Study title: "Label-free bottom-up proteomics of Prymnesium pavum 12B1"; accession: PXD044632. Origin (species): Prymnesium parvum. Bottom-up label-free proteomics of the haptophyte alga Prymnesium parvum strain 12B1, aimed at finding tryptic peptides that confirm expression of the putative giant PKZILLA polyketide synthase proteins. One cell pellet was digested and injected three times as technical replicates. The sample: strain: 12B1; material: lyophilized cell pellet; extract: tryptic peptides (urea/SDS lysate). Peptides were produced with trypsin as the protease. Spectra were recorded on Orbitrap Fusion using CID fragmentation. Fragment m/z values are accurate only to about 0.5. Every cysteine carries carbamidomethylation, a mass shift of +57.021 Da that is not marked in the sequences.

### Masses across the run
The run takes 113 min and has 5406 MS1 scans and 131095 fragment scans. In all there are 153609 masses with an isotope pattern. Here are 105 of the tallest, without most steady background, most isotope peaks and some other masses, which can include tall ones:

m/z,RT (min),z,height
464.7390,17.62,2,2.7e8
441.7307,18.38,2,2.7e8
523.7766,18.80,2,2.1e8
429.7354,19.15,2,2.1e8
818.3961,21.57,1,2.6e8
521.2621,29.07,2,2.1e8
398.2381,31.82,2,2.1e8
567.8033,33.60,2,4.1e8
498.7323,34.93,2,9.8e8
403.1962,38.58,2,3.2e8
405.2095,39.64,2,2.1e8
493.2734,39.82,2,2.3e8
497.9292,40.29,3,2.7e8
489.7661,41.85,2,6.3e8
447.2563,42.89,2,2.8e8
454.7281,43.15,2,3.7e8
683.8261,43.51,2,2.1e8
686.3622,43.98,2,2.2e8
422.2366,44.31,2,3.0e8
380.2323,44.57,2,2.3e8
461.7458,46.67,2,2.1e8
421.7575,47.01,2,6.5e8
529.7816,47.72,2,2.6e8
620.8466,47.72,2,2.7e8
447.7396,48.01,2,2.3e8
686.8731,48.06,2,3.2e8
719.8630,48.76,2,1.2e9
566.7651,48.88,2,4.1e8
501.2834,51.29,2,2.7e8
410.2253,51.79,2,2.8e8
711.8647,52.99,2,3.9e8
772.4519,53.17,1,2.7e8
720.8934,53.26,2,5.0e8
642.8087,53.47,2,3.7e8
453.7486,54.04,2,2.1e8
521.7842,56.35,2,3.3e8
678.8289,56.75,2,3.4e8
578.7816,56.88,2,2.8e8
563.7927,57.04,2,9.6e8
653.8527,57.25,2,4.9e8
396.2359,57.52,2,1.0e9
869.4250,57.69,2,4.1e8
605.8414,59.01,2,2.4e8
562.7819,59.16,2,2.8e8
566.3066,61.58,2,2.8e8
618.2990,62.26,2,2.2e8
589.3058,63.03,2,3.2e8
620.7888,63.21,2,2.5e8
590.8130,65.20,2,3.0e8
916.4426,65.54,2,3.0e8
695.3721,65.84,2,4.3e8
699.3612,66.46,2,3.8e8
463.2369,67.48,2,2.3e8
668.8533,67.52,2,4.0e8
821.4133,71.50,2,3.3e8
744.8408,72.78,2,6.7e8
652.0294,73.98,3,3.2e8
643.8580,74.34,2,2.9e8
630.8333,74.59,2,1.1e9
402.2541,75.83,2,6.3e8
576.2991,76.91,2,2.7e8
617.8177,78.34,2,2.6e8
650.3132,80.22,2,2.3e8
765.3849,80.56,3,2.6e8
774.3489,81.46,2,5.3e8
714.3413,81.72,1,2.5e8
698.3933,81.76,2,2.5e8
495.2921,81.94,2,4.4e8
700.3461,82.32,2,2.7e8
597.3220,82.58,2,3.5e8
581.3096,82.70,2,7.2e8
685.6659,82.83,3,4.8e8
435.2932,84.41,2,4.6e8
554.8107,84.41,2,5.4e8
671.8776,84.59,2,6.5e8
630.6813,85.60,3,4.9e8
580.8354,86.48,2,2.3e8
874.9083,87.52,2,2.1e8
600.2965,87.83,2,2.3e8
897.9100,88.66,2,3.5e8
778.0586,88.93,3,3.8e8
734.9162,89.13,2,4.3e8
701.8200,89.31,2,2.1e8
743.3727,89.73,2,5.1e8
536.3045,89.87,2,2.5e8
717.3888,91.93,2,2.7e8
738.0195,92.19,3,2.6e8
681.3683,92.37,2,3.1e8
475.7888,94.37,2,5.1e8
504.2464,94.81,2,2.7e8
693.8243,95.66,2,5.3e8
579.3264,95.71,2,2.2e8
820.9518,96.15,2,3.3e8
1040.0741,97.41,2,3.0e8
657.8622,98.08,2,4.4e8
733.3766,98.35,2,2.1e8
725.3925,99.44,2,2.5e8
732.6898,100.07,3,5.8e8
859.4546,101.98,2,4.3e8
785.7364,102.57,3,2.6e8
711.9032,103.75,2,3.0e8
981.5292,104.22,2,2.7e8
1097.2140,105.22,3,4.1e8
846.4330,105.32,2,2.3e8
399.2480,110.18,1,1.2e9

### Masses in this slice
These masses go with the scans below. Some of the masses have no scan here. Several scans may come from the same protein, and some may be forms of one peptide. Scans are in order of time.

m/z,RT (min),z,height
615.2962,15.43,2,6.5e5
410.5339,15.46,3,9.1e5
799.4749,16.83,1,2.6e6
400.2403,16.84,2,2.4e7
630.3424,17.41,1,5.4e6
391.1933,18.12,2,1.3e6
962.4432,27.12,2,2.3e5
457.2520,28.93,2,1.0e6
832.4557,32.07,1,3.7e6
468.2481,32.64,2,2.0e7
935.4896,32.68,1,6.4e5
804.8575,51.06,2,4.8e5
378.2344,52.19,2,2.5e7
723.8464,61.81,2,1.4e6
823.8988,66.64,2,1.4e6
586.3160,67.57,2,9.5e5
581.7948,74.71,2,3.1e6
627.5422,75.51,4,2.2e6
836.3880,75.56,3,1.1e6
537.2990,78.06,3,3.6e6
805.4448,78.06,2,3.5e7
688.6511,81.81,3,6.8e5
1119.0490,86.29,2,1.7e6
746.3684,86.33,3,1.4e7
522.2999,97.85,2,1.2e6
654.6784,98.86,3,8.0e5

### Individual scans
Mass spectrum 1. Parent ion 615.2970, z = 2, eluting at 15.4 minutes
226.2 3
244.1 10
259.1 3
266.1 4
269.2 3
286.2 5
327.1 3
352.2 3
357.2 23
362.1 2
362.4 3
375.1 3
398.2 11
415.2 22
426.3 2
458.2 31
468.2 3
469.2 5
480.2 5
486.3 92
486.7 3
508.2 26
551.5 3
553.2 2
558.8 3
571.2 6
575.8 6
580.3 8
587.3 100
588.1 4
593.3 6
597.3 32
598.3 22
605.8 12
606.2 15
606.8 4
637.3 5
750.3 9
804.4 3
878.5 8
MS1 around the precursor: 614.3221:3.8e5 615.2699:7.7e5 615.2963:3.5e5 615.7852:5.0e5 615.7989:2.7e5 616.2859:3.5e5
Best candidate: LTHQLCDGSAK
Estimated confidence: high
What each peak is:
y4: 362.1
y6: 637.3
y7: 750.3
y8: 878.5
y9(2+): 508.2
y10(2+): 558.8
b3: 352.2
b4: 480.2
b5: 593.3
prec-H2O(2+): 606.2

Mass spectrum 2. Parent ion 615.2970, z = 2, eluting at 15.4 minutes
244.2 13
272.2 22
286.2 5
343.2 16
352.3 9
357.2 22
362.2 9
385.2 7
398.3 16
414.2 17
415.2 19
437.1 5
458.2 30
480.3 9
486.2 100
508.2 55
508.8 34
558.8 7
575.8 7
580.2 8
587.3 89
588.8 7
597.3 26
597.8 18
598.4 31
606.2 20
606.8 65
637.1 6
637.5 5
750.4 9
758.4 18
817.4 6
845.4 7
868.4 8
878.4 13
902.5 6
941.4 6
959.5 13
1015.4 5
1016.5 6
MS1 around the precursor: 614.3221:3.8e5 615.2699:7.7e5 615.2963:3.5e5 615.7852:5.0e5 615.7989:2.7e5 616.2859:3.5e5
Same precursor as scan 1 and at about the same time. Shared peaks include scan 1's b3, b4, y4, y7, y8, y9(2+) and y10(2+).
Best candidate: LTHQLCDGSAK
Estimated confidence: very high
What each peak is:
y4: 362.2
y7: 750.4
y8: 878.4
y9: 1015.4
y9(2+): 508.2
y10(2+): 558.8
b3: 352.3
b4: 480.3
b7: 868.4
prec-H2O(2+): 606.2

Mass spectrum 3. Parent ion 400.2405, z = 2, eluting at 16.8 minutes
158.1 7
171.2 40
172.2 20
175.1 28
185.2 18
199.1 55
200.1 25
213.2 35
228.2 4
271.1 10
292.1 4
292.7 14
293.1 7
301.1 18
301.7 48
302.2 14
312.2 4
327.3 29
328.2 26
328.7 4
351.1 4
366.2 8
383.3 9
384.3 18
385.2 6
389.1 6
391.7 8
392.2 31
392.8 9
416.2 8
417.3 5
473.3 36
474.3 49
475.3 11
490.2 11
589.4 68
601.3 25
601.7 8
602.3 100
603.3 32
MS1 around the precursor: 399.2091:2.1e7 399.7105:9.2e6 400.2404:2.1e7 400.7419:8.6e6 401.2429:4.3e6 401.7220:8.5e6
Best candidate: VVQGGALR
Estimated confidence: high
What each peak is:
y1: 175.1
y4: 416.2
y5: 473.3
y6: 601.3
y6(2+): 301.1
b2: 199.1
b3: 327.3
b4: 384.3
y1-NH3: 158.1
y2-NH3: 271.1
b4-H2O: 366.2
a2: 171.2
b4 iso1: 385.2

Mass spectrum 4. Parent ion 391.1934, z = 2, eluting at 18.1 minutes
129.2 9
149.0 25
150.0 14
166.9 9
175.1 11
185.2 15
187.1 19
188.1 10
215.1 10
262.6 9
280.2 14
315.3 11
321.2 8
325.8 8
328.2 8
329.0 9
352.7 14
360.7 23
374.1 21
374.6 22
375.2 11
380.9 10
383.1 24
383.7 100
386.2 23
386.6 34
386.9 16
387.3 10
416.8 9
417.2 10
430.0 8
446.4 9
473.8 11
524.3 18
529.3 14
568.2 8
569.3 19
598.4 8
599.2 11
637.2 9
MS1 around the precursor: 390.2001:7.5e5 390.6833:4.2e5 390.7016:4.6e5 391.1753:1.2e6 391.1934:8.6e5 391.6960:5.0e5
Best candidate: unidentified

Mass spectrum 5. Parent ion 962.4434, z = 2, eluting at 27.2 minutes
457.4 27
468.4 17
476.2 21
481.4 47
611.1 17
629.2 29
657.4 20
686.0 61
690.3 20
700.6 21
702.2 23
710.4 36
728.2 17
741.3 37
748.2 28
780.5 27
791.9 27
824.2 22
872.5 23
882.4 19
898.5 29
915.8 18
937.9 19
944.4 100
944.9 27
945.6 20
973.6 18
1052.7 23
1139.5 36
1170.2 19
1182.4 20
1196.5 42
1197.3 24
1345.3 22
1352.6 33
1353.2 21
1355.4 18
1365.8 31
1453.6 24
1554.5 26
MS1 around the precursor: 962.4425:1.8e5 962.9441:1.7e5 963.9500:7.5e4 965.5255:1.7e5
Best candidate: AVAAGTTGVGSSANSSDGGETK
Estimated confidence: high
What each peak is:
y8: 780.5
y11: 1052.7
y12: 1139.5
y13: 1196.5
y15: 1352.6
y16: 1453.6
y17: 1554.5
b8: 629.2
b9: 728.2
b11: 872.5
b9-H2O: 710.4

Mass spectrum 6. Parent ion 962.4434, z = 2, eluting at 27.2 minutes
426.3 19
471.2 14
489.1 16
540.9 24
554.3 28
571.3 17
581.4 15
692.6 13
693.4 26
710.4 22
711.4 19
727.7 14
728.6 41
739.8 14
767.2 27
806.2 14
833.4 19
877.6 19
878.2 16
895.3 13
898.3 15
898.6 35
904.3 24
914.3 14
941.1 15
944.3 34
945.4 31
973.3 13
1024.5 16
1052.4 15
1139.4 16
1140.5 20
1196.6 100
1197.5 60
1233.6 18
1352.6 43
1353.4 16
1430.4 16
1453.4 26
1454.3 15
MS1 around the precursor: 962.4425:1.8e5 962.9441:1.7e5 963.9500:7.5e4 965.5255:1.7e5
Same precursor as scan 5 and at about the same time. The peaks in common include scan 5's b9, y11, y12, y13, y15 and y16.
Best candidate: AVAAGTTGVGSSANSSDGGETK
Estimated confidence: high
What each peak is:
y7: 693.4
y11: 1052.4
y12: 1139.4
y13: 1196.6
y15: 1352.6
y16: 1453.4
y20(2+): 877.6
b6: 471.2
b9: 728.6
b7-H2O: 554.3
b9-H2O: 710.4
y13 iso1: 1197.5
y15 iso1: 1353.4
y16 iso1: 1454.3

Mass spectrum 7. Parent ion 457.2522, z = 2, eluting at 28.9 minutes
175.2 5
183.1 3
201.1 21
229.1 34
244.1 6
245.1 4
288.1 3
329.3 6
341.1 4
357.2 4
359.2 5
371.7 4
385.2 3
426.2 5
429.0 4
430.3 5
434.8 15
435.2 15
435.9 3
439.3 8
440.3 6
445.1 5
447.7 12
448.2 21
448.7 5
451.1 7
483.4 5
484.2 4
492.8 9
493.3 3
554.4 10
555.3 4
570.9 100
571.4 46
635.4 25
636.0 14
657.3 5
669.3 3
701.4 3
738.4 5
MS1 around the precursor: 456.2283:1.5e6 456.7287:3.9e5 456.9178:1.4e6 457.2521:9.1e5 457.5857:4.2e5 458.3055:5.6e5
Best candidate: [+42.0106]-MARPGALR
Estimated confidence: very low
What each peak is:
y1: 175.2
y2: 288.1
y3: 359.2
y6: 669.3
prec-H2O(2+): 448.2

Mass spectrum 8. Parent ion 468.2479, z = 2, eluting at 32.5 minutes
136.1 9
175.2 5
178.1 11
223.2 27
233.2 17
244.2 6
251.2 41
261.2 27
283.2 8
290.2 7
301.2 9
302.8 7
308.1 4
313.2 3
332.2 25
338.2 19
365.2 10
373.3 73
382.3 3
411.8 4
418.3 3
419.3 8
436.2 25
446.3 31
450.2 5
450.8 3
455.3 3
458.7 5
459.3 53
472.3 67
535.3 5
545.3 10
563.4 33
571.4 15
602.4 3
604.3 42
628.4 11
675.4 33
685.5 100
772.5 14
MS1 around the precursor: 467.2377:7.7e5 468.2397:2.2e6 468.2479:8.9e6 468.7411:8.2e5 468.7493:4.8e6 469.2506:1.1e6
Best candidate: YSGGVVPTR
Estimated confidence: very high
What each peak is:
y1: 175.2
y3: 373.3
y4: 472.3
y5: 571.4
y6: 628.4
y7: 685.5
y8: 772.5
b2: 251.2
b3: 308.1
b4: 365.2
b6: 563.4
y4-NH3: 455.3
b2-H2O: 233.2
b3-H2O: 290.2
b5-H2O: 446.3
b6-H2O: 545.3
a2: 223.2
a5: 436.2
a6: 535.3
prec-H2O(2+): 459.3

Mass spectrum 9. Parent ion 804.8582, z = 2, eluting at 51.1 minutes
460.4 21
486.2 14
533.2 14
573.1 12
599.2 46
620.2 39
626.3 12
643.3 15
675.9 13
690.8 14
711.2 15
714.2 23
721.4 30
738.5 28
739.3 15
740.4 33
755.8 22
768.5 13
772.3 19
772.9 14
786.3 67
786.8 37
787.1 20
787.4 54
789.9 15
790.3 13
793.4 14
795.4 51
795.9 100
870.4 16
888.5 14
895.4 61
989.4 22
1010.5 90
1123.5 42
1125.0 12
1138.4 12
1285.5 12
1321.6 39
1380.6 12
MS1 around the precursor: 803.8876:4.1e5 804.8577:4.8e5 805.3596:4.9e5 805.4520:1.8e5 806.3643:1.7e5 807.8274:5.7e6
Best candidate: VEEQLDSSTCGDLR
Estimated confidence: very high
What each peak is:
y4: 460.4
y5: 620.2
y6: 721.4
y8: 895.4
y9: 1010.5
y10: 1123.5
y11(2+): 626.3
y12: 1380.6
y12(2+): 690.8
b4: 486.2
b5: 599.2
b6: 714.2
b8: 888.5
b9: 989.4
b12: 1321.6
y7-H2O: 790.3
b8-H2O: 870.4
prec-H2O(2+): 795.9

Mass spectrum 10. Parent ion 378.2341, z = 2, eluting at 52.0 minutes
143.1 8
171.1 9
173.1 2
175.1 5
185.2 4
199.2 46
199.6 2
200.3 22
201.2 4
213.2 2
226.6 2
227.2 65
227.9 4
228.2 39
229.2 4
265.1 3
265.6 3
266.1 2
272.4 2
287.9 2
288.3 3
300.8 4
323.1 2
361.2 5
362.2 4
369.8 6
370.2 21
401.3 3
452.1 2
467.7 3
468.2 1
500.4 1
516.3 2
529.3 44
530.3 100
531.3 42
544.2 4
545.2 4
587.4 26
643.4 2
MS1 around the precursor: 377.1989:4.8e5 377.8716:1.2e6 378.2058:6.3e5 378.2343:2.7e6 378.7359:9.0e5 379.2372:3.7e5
Best candidate: no reliable match

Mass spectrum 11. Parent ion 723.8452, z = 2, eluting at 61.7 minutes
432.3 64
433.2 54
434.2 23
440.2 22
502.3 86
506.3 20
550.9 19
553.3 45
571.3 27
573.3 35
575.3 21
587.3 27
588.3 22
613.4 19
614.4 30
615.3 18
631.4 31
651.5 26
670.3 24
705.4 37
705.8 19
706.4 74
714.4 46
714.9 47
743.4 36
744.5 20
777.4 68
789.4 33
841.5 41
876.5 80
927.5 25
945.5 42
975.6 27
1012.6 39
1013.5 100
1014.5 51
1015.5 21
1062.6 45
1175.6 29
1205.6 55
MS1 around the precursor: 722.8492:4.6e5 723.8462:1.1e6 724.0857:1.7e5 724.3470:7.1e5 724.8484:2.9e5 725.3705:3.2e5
Best candidate: DGVLSVSTDAPEEK
Estimated confidence: high
What each peak is:
y4: 502.3
y5: 573.3
y7: 789.4
y8: 876.5
y9: 975.6
y10: 1062.6
y11: 1175.6
b6: 571.3
b10: 945.5
y6-H2O: 670.3
b6-H2O: 553.3
b10-H2O: 927.5
prec-H2O(2+): 714.9

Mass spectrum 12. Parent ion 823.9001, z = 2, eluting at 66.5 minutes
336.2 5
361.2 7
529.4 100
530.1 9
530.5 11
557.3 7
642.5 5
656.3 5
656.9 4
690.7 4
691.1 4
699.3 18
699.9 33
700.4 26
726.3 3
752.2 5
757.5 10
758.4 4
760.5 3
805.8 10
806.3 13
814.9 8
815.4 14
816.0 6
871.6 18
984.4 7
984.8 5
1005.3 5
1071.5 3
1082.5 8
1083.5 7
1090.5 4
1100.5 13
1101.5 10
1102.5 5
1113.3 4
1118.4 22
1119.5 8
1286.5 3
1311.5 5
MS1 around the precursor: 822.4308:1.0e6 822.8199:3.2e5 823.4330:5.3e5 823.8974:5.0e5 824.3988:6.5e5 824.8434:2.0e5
Best candidate: GSTSSNELNDLPASVR
Estimated confidence: very high
What each peak is:
y3: 361.2
y5: 529.4
y6: 642.5
y7: 757.5
y8: 871.6
y9: 984.4
y10(2+): 557.3
b10: 1005.3
b11: 1118.4
b13: 1286.5
b11-H2O: 1100.5
a11: 1090.5
prec-H2O(2+): 814.9
b11 iso1: 1119.5

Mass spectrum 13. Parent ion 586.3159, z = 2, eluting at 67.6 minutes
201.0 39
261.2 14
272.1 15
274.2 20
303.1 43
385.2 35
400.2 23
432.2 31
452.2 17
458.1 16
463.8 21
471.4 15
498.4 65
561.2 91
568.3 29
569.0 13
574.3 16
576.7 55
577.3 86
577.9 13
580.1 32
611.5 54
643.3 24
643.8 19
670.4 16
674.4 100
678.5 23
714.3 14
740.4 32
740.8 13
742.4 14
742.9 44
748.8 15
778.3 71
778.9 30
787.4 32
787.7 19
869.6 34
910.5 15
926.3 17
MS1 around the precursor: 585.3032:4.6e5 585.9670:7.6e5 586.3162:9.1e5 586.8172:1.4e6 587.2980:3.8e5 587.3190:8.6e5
Best candidate: AAELLLEEGAR
Estimated confidence: very high
What each peak is:
y3: 303.1
y4: 432.2
y5: 561.2
y6: 674.4
y7: 787.4
b3: 272.1
b4: 385.2
b5: 498.4
b6: 611.5
b7: 740.4
b8: 869.6
prec-H2O(2+): 577.3

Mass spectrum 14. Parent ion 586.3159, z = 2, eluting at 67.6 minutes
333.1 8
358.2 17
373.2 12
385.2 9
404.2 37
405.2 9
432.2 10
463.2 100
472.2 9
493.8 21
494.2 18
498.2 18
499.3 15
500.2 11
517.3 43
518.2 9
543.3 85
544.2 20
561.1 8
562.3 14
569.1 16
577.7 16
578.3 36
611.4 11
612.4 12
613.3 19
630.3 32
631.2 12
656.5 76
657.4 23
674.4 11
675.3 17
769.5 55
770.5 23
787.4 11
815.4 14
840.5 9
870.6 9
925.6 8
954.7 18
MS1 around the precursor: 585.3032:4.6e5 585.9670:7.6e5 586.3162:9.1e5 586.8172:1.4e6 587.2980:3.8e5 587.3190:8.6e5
Same precursor as scan 13 and at about the same time. Shared peaks include scan 13's b4, b5, b6, y4, y5, y6 and y7.
Best candidate: AAELLLEEGAR
Estimated confidence: high
What each peak is:
y4: 432.2
y5: 561.1
y6: 674.4
y7: 787.4
b4: 385.2
b5: 498.2
b6: 611.4

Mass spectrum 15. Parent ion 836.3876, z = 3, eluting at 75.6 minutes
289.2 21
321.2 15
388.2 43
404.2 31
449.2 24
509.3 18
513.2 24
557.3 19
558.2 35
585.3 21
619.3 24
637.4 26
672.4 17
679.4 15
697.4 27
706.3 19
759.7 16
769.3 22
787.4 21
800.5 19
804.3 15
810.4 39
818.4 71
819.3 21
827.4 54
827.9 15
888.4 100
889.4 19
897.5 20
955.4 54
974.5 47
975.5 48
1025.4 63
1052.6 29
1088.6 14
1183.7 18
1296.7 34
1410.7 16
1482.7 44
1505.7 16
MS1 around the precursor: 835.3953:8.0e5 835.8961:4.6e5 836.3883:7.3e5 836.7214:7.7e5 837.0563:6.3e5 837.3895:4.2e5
Best candidate: TEGRPLDADVELWHGPDNTPCK
Estimated confidence: high
What each peak is:
y3: 404.2
y5: 619.3
y8: 888.4
y9: 1025.4
y20(3+): 759.7
b7: 769.3
b9: 955.4
b12: 1296.7
b13: 1482.7
b14(2+): 810.4
b19(2+): 1052.6
y2-H2O: 289.2
b6-NH3: 637.4
y9(2+) or a5: 513.2
y8 iso1: 889.4

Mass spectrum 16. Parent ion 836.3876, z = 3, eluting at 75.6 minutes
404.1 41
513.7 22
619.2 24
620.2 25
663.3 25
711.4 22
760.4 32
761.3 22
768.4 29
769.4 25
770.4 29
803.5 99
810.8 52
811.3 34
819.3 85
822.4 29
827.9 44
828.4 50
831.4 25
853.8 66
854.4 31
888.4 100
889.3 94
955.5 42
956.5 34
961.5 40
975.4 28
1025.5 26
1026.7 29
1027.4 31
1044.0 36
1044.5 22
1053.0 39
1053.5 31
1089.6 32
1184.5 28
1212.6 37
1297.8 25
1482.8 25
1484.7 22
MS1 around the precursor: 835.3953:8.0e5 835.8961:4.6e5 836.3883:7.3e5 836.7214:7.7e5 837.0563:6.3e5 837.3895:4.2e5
The same precursor as scan 15 and at about the same time. The peaks in common include scan 15's b9, b13, b14(2+), b19(2+), y3, y5, y8 and y9.
Best candidate: TEGRPLDADVELWHGPDNTPCK
Estimated confidence: high
What each peak is:
y3: 404.1
y5: 619.2
y7: 831.4
y8: 888.4
y9: 1025.5
b9: 955.5
b13: 1482.8
b14(2+): 810.8
b19(2+): 1053.0
b8-H2O: 822.4
y17-H2O(2+) or y17-NH3(2+): 975.4

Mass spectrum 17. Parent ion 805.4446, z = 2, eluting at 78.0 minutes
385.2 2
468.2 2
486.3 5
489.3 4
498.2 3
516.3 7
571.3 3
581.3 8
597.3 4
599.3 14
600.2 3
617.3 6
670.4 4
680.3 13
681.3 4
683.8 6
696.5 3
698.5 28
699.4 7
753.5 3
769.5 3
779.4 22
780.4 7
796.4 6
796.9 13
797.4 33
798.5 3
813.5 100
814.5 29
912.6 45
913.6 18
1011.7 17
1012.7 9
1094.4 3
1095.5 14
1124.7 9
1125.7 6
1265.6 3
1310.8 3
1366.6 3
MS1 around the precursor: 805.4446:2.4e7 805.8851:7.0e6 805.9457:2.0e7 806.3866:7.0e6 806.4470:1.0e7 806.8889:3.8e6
Best candidate: TPTGELVVPVQGGSLR
Estimated confidence: high
What each peak is:
y5: 489.3
y6: 617.3
y8: 813.5
y9: 912.6
y10: 1011.7
y11: 1124.7
y13: 1310.8
b5: 486.3
b6: 599.3
b7: 698.5
b8: 797.4
b5-H2O: 468.2
b6-H2O: 581.3
b7-H2O: 680.3
b8-H2O: 779.4
a6: 571.3
a7: 670.4
a8: 769.5
b6 iso1: 600.2
b7-H2O iso1: 681.3
b8-H2O iso1: 780.4
b8 iso1: 798.5
y8 iso1: 814.5
y9 iso1: 913.6
y10 iso1: 1012.7
y11 iso1: 1125.7

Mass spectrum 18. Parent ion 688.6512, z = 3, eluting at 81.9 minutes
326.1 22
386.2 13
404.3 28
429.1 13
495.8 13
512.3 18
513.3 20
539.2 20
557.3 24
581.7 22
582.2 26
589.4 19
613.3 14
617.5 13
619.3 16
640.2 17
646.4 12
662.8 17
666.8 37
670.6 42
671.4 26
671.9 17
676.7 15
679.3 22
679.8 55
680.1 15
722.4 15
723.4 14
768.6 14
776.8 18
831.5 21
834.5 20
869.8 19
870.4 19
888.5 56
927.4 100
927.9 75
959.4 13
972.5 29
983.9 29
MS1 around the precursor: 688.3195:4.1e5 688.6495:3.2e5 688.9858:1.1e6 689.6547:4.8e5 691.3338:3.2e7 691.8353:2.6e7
Compared with scan 15, this peptide measures about 443.21 Da lighter. The peaks in common include that scan's y3, y5 and y8. Shifted by that mass: that scan's b7 to 326.1 (b3 here), b9 to 512.3 (b5 here).
Best candidate: PLDADVELWHGPDNTPCK
Estimated confidence: very high
What each peak is:
y3: 404.3
y5: 619.3
y7: 831.5
y8: 888.5
y9(2+): 513.3
y11(2+): 662.8
y14(2+): 834.5
y16(2+): 927.4
y17(2+): 983.9
b3: 326.1
b5: 512.3
b11(2+): 617.5
b17(2+): 959.4
y3-H2O: 386.2
b7-H2O: 722.4

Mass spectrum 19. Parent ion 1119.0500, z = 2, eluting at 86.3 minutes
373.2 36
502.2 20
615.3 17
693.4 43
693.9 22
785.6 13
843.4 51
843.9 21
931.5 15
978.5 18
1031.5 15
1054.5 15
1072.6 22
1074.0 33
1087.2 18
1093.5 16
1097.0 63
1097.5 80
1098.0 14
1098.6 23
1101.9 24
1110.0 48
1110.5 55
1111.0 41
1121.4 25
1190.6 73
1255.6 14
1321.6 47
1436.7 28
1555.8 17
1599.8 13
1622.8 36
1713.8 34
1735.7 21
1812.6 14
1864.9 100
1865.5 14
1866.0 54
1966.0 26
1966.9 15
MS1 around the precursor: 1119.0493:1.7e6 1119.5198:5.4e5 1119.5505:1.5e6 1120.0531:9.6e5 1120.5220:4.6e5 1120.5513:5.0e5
Best candidate: VYCENGELRPFSAVIETPR
Estimated confidence: high
What each peak is:
y3: 373.2
y4: 502.2
y5: 615.3
y7: 785.6
y12(2+): 693.4
y15(2+): 843.4
b9: 1121.4
b14: 1622.8
b15: 1735.7
b16: 1864.9
b17: 1966.0
y11-NH3: 1255.6
a9: 1093.5
prec-H2O(2+): 1110.5
b17 iso1: 1966.9

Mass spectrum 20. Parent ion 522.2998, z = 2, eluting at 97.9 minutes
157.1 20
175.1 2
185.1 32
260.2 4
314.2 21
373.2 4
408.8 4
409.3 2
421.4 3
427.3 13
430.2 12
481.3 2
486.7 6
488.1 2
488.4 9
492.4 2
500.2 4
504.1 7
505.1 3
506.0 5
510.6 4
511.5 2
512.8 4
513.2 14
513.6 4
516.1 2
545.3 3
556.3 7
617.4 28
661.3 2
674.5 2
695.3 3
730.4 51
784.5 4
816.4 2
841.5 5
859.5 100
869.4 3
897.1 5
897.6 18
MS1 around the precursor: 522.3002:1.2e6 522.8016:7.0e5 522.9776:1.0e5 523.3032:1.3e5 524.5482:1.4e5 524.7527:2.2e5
Best candidate: ALELEDLIK
Estimated confidence: very high
What each peak is:
y2: 260.2
y3: 373.2
y4: 488.4
y5: 617.4
y6: 730.4
y7: 859.5
y7(2+): 430.2
b2: 185.1
b3: 314.2
b4: 427.3
b5: 556.3
b7: 784.5
b8: 897.6
y7-H2O: 841.5
b4-H2O: 409.3
a2: 157.1
prec-H2O(2+): 513.2

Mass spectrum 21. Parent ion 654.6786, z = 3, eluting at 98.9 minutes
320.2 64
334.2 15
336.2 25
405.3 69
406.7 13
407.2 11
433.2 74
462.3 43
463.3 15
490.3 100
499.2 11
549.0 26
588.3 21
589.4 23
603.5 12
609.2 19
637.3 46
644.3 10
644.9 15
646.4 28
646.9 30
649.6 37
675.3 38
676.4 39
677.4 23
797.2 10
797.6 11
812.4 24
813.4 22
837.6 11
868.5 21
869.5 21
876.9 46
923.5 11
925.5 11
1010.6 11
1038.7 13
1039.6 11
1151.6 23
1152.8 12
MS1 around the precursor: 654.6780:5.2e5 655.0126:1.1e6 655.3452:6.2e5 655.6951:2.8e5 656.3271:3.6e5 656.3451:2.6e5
Best candidate: unknown

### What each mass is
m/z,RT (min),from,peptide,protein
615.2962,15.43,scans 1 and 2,LTHQLCDGSAK,Peptidase M14 domain-containing protein (A0AB34K5Q5)
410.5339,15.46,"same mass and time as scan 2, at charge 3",LTHQLCDGSAK,Peptidase M14 domain-containing protein (A0AB34K5Q5)
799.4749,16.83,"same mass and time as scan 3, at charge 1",VVQGGALR,Beta-mannosidase (A0AB34JNK7)
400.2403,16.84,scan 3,VVQGGALR,Beta-mannosidase (A0AB34JNK7)
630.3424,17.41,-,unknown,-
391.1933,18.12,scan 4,unknown,-
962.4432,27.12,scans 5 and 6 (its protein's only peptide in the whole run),AVAAGTTGVGSSANSSDGGETK,HTH myb-type domain-containing protein (A0AB34K4M5) (rests on one peptide)
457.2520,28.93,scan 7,[+42.0106]-MARPGALR (only a guess),"J domain-containing protein (A0AB34IV75), if the peptide is right"
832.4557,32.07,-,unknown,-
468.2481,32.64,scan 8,YSGGVVPTR,Beta-mannosidase (A0AB34JNK7)
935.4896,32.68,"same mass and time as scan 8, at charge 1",YSGGVVPTR,Beta-mannosidase (A0AB34JNK7)
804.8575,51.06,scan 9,VEEQLDSSTCGDLR,Peptidase M14 domain-containing protein (A0AB34K5Q5)
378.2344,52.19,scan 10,unknown,-
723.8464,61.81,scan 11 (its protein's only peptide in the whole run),DGVLSVSTDAPEEK,PX domain-containing protein (A0AB34IF84) (rests on one peptide)
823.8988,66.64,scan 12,GSTSSNELNDLPASVR,Thioredoxin domain-containing protein (A0AB34K548)
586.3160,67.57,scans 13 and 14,AAELLLEEGAR,J domain-containing protein (A0AB34IV75)
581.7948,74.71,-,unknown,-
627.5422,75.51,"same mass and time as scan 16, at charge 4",TEGRPLDADVELWHGPDNTPCK,Beta-mannosidase (A0AB34JNK7)
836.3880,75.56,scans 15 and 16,TEGRPLDADVELWHGPDNTPCK,Beta-mannosidase (A0AB34JNK7)
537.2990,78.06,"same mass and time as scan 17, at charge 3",TPTGELVVPVQGGSLR,Beta-mannosidase (A0AB34JNK7)
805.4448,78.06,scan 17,TPTGELVVPVQGGSLR,Beta-mannosidase (A0AB34JNK7)
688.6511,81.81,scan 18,PLDADVELWHGPDNTPCK,Beta-mannosidase (A0AB34JNK7)
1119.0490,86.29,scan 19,VYCENGELRPFSAVIETPR,Beta-mannosidase (A0AB34JNK7)
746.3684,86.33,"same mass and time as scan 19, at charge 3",VYCENGELRPFSAVIETPR,Beta-mannosidase (A0AB34JNK7)
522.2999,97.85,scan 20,ALELEDLIK,J domain-containing protein (A0AB34IV75)
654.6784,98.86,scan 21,unknown,-

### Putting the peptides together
- Scans 1, 2 and 9: 2 peptides of Peptidase M14 domain-containing protein (AB1Y20_000392, A0AB34K5Q5). These scans cover residues 93-103 and 127-140 of its 418 residues.
- Scans 3, 8, 15, 16, 17, 18 and 19: 6 peptides of Beta-mannosidase (AB1Y20_017485, A0AB34JNK7). These scans cover residues 72-96, 114-135, 138-156 and 195-202 of its 304 residues.
- Scans 13, 14 and 20: 2 peptides of J domain-containing protein (AB1Y20_007407, A0AB34IV75). These scans cover residues 174-184 and 364-372 of its 463 residues. Scan 7 may belong here too.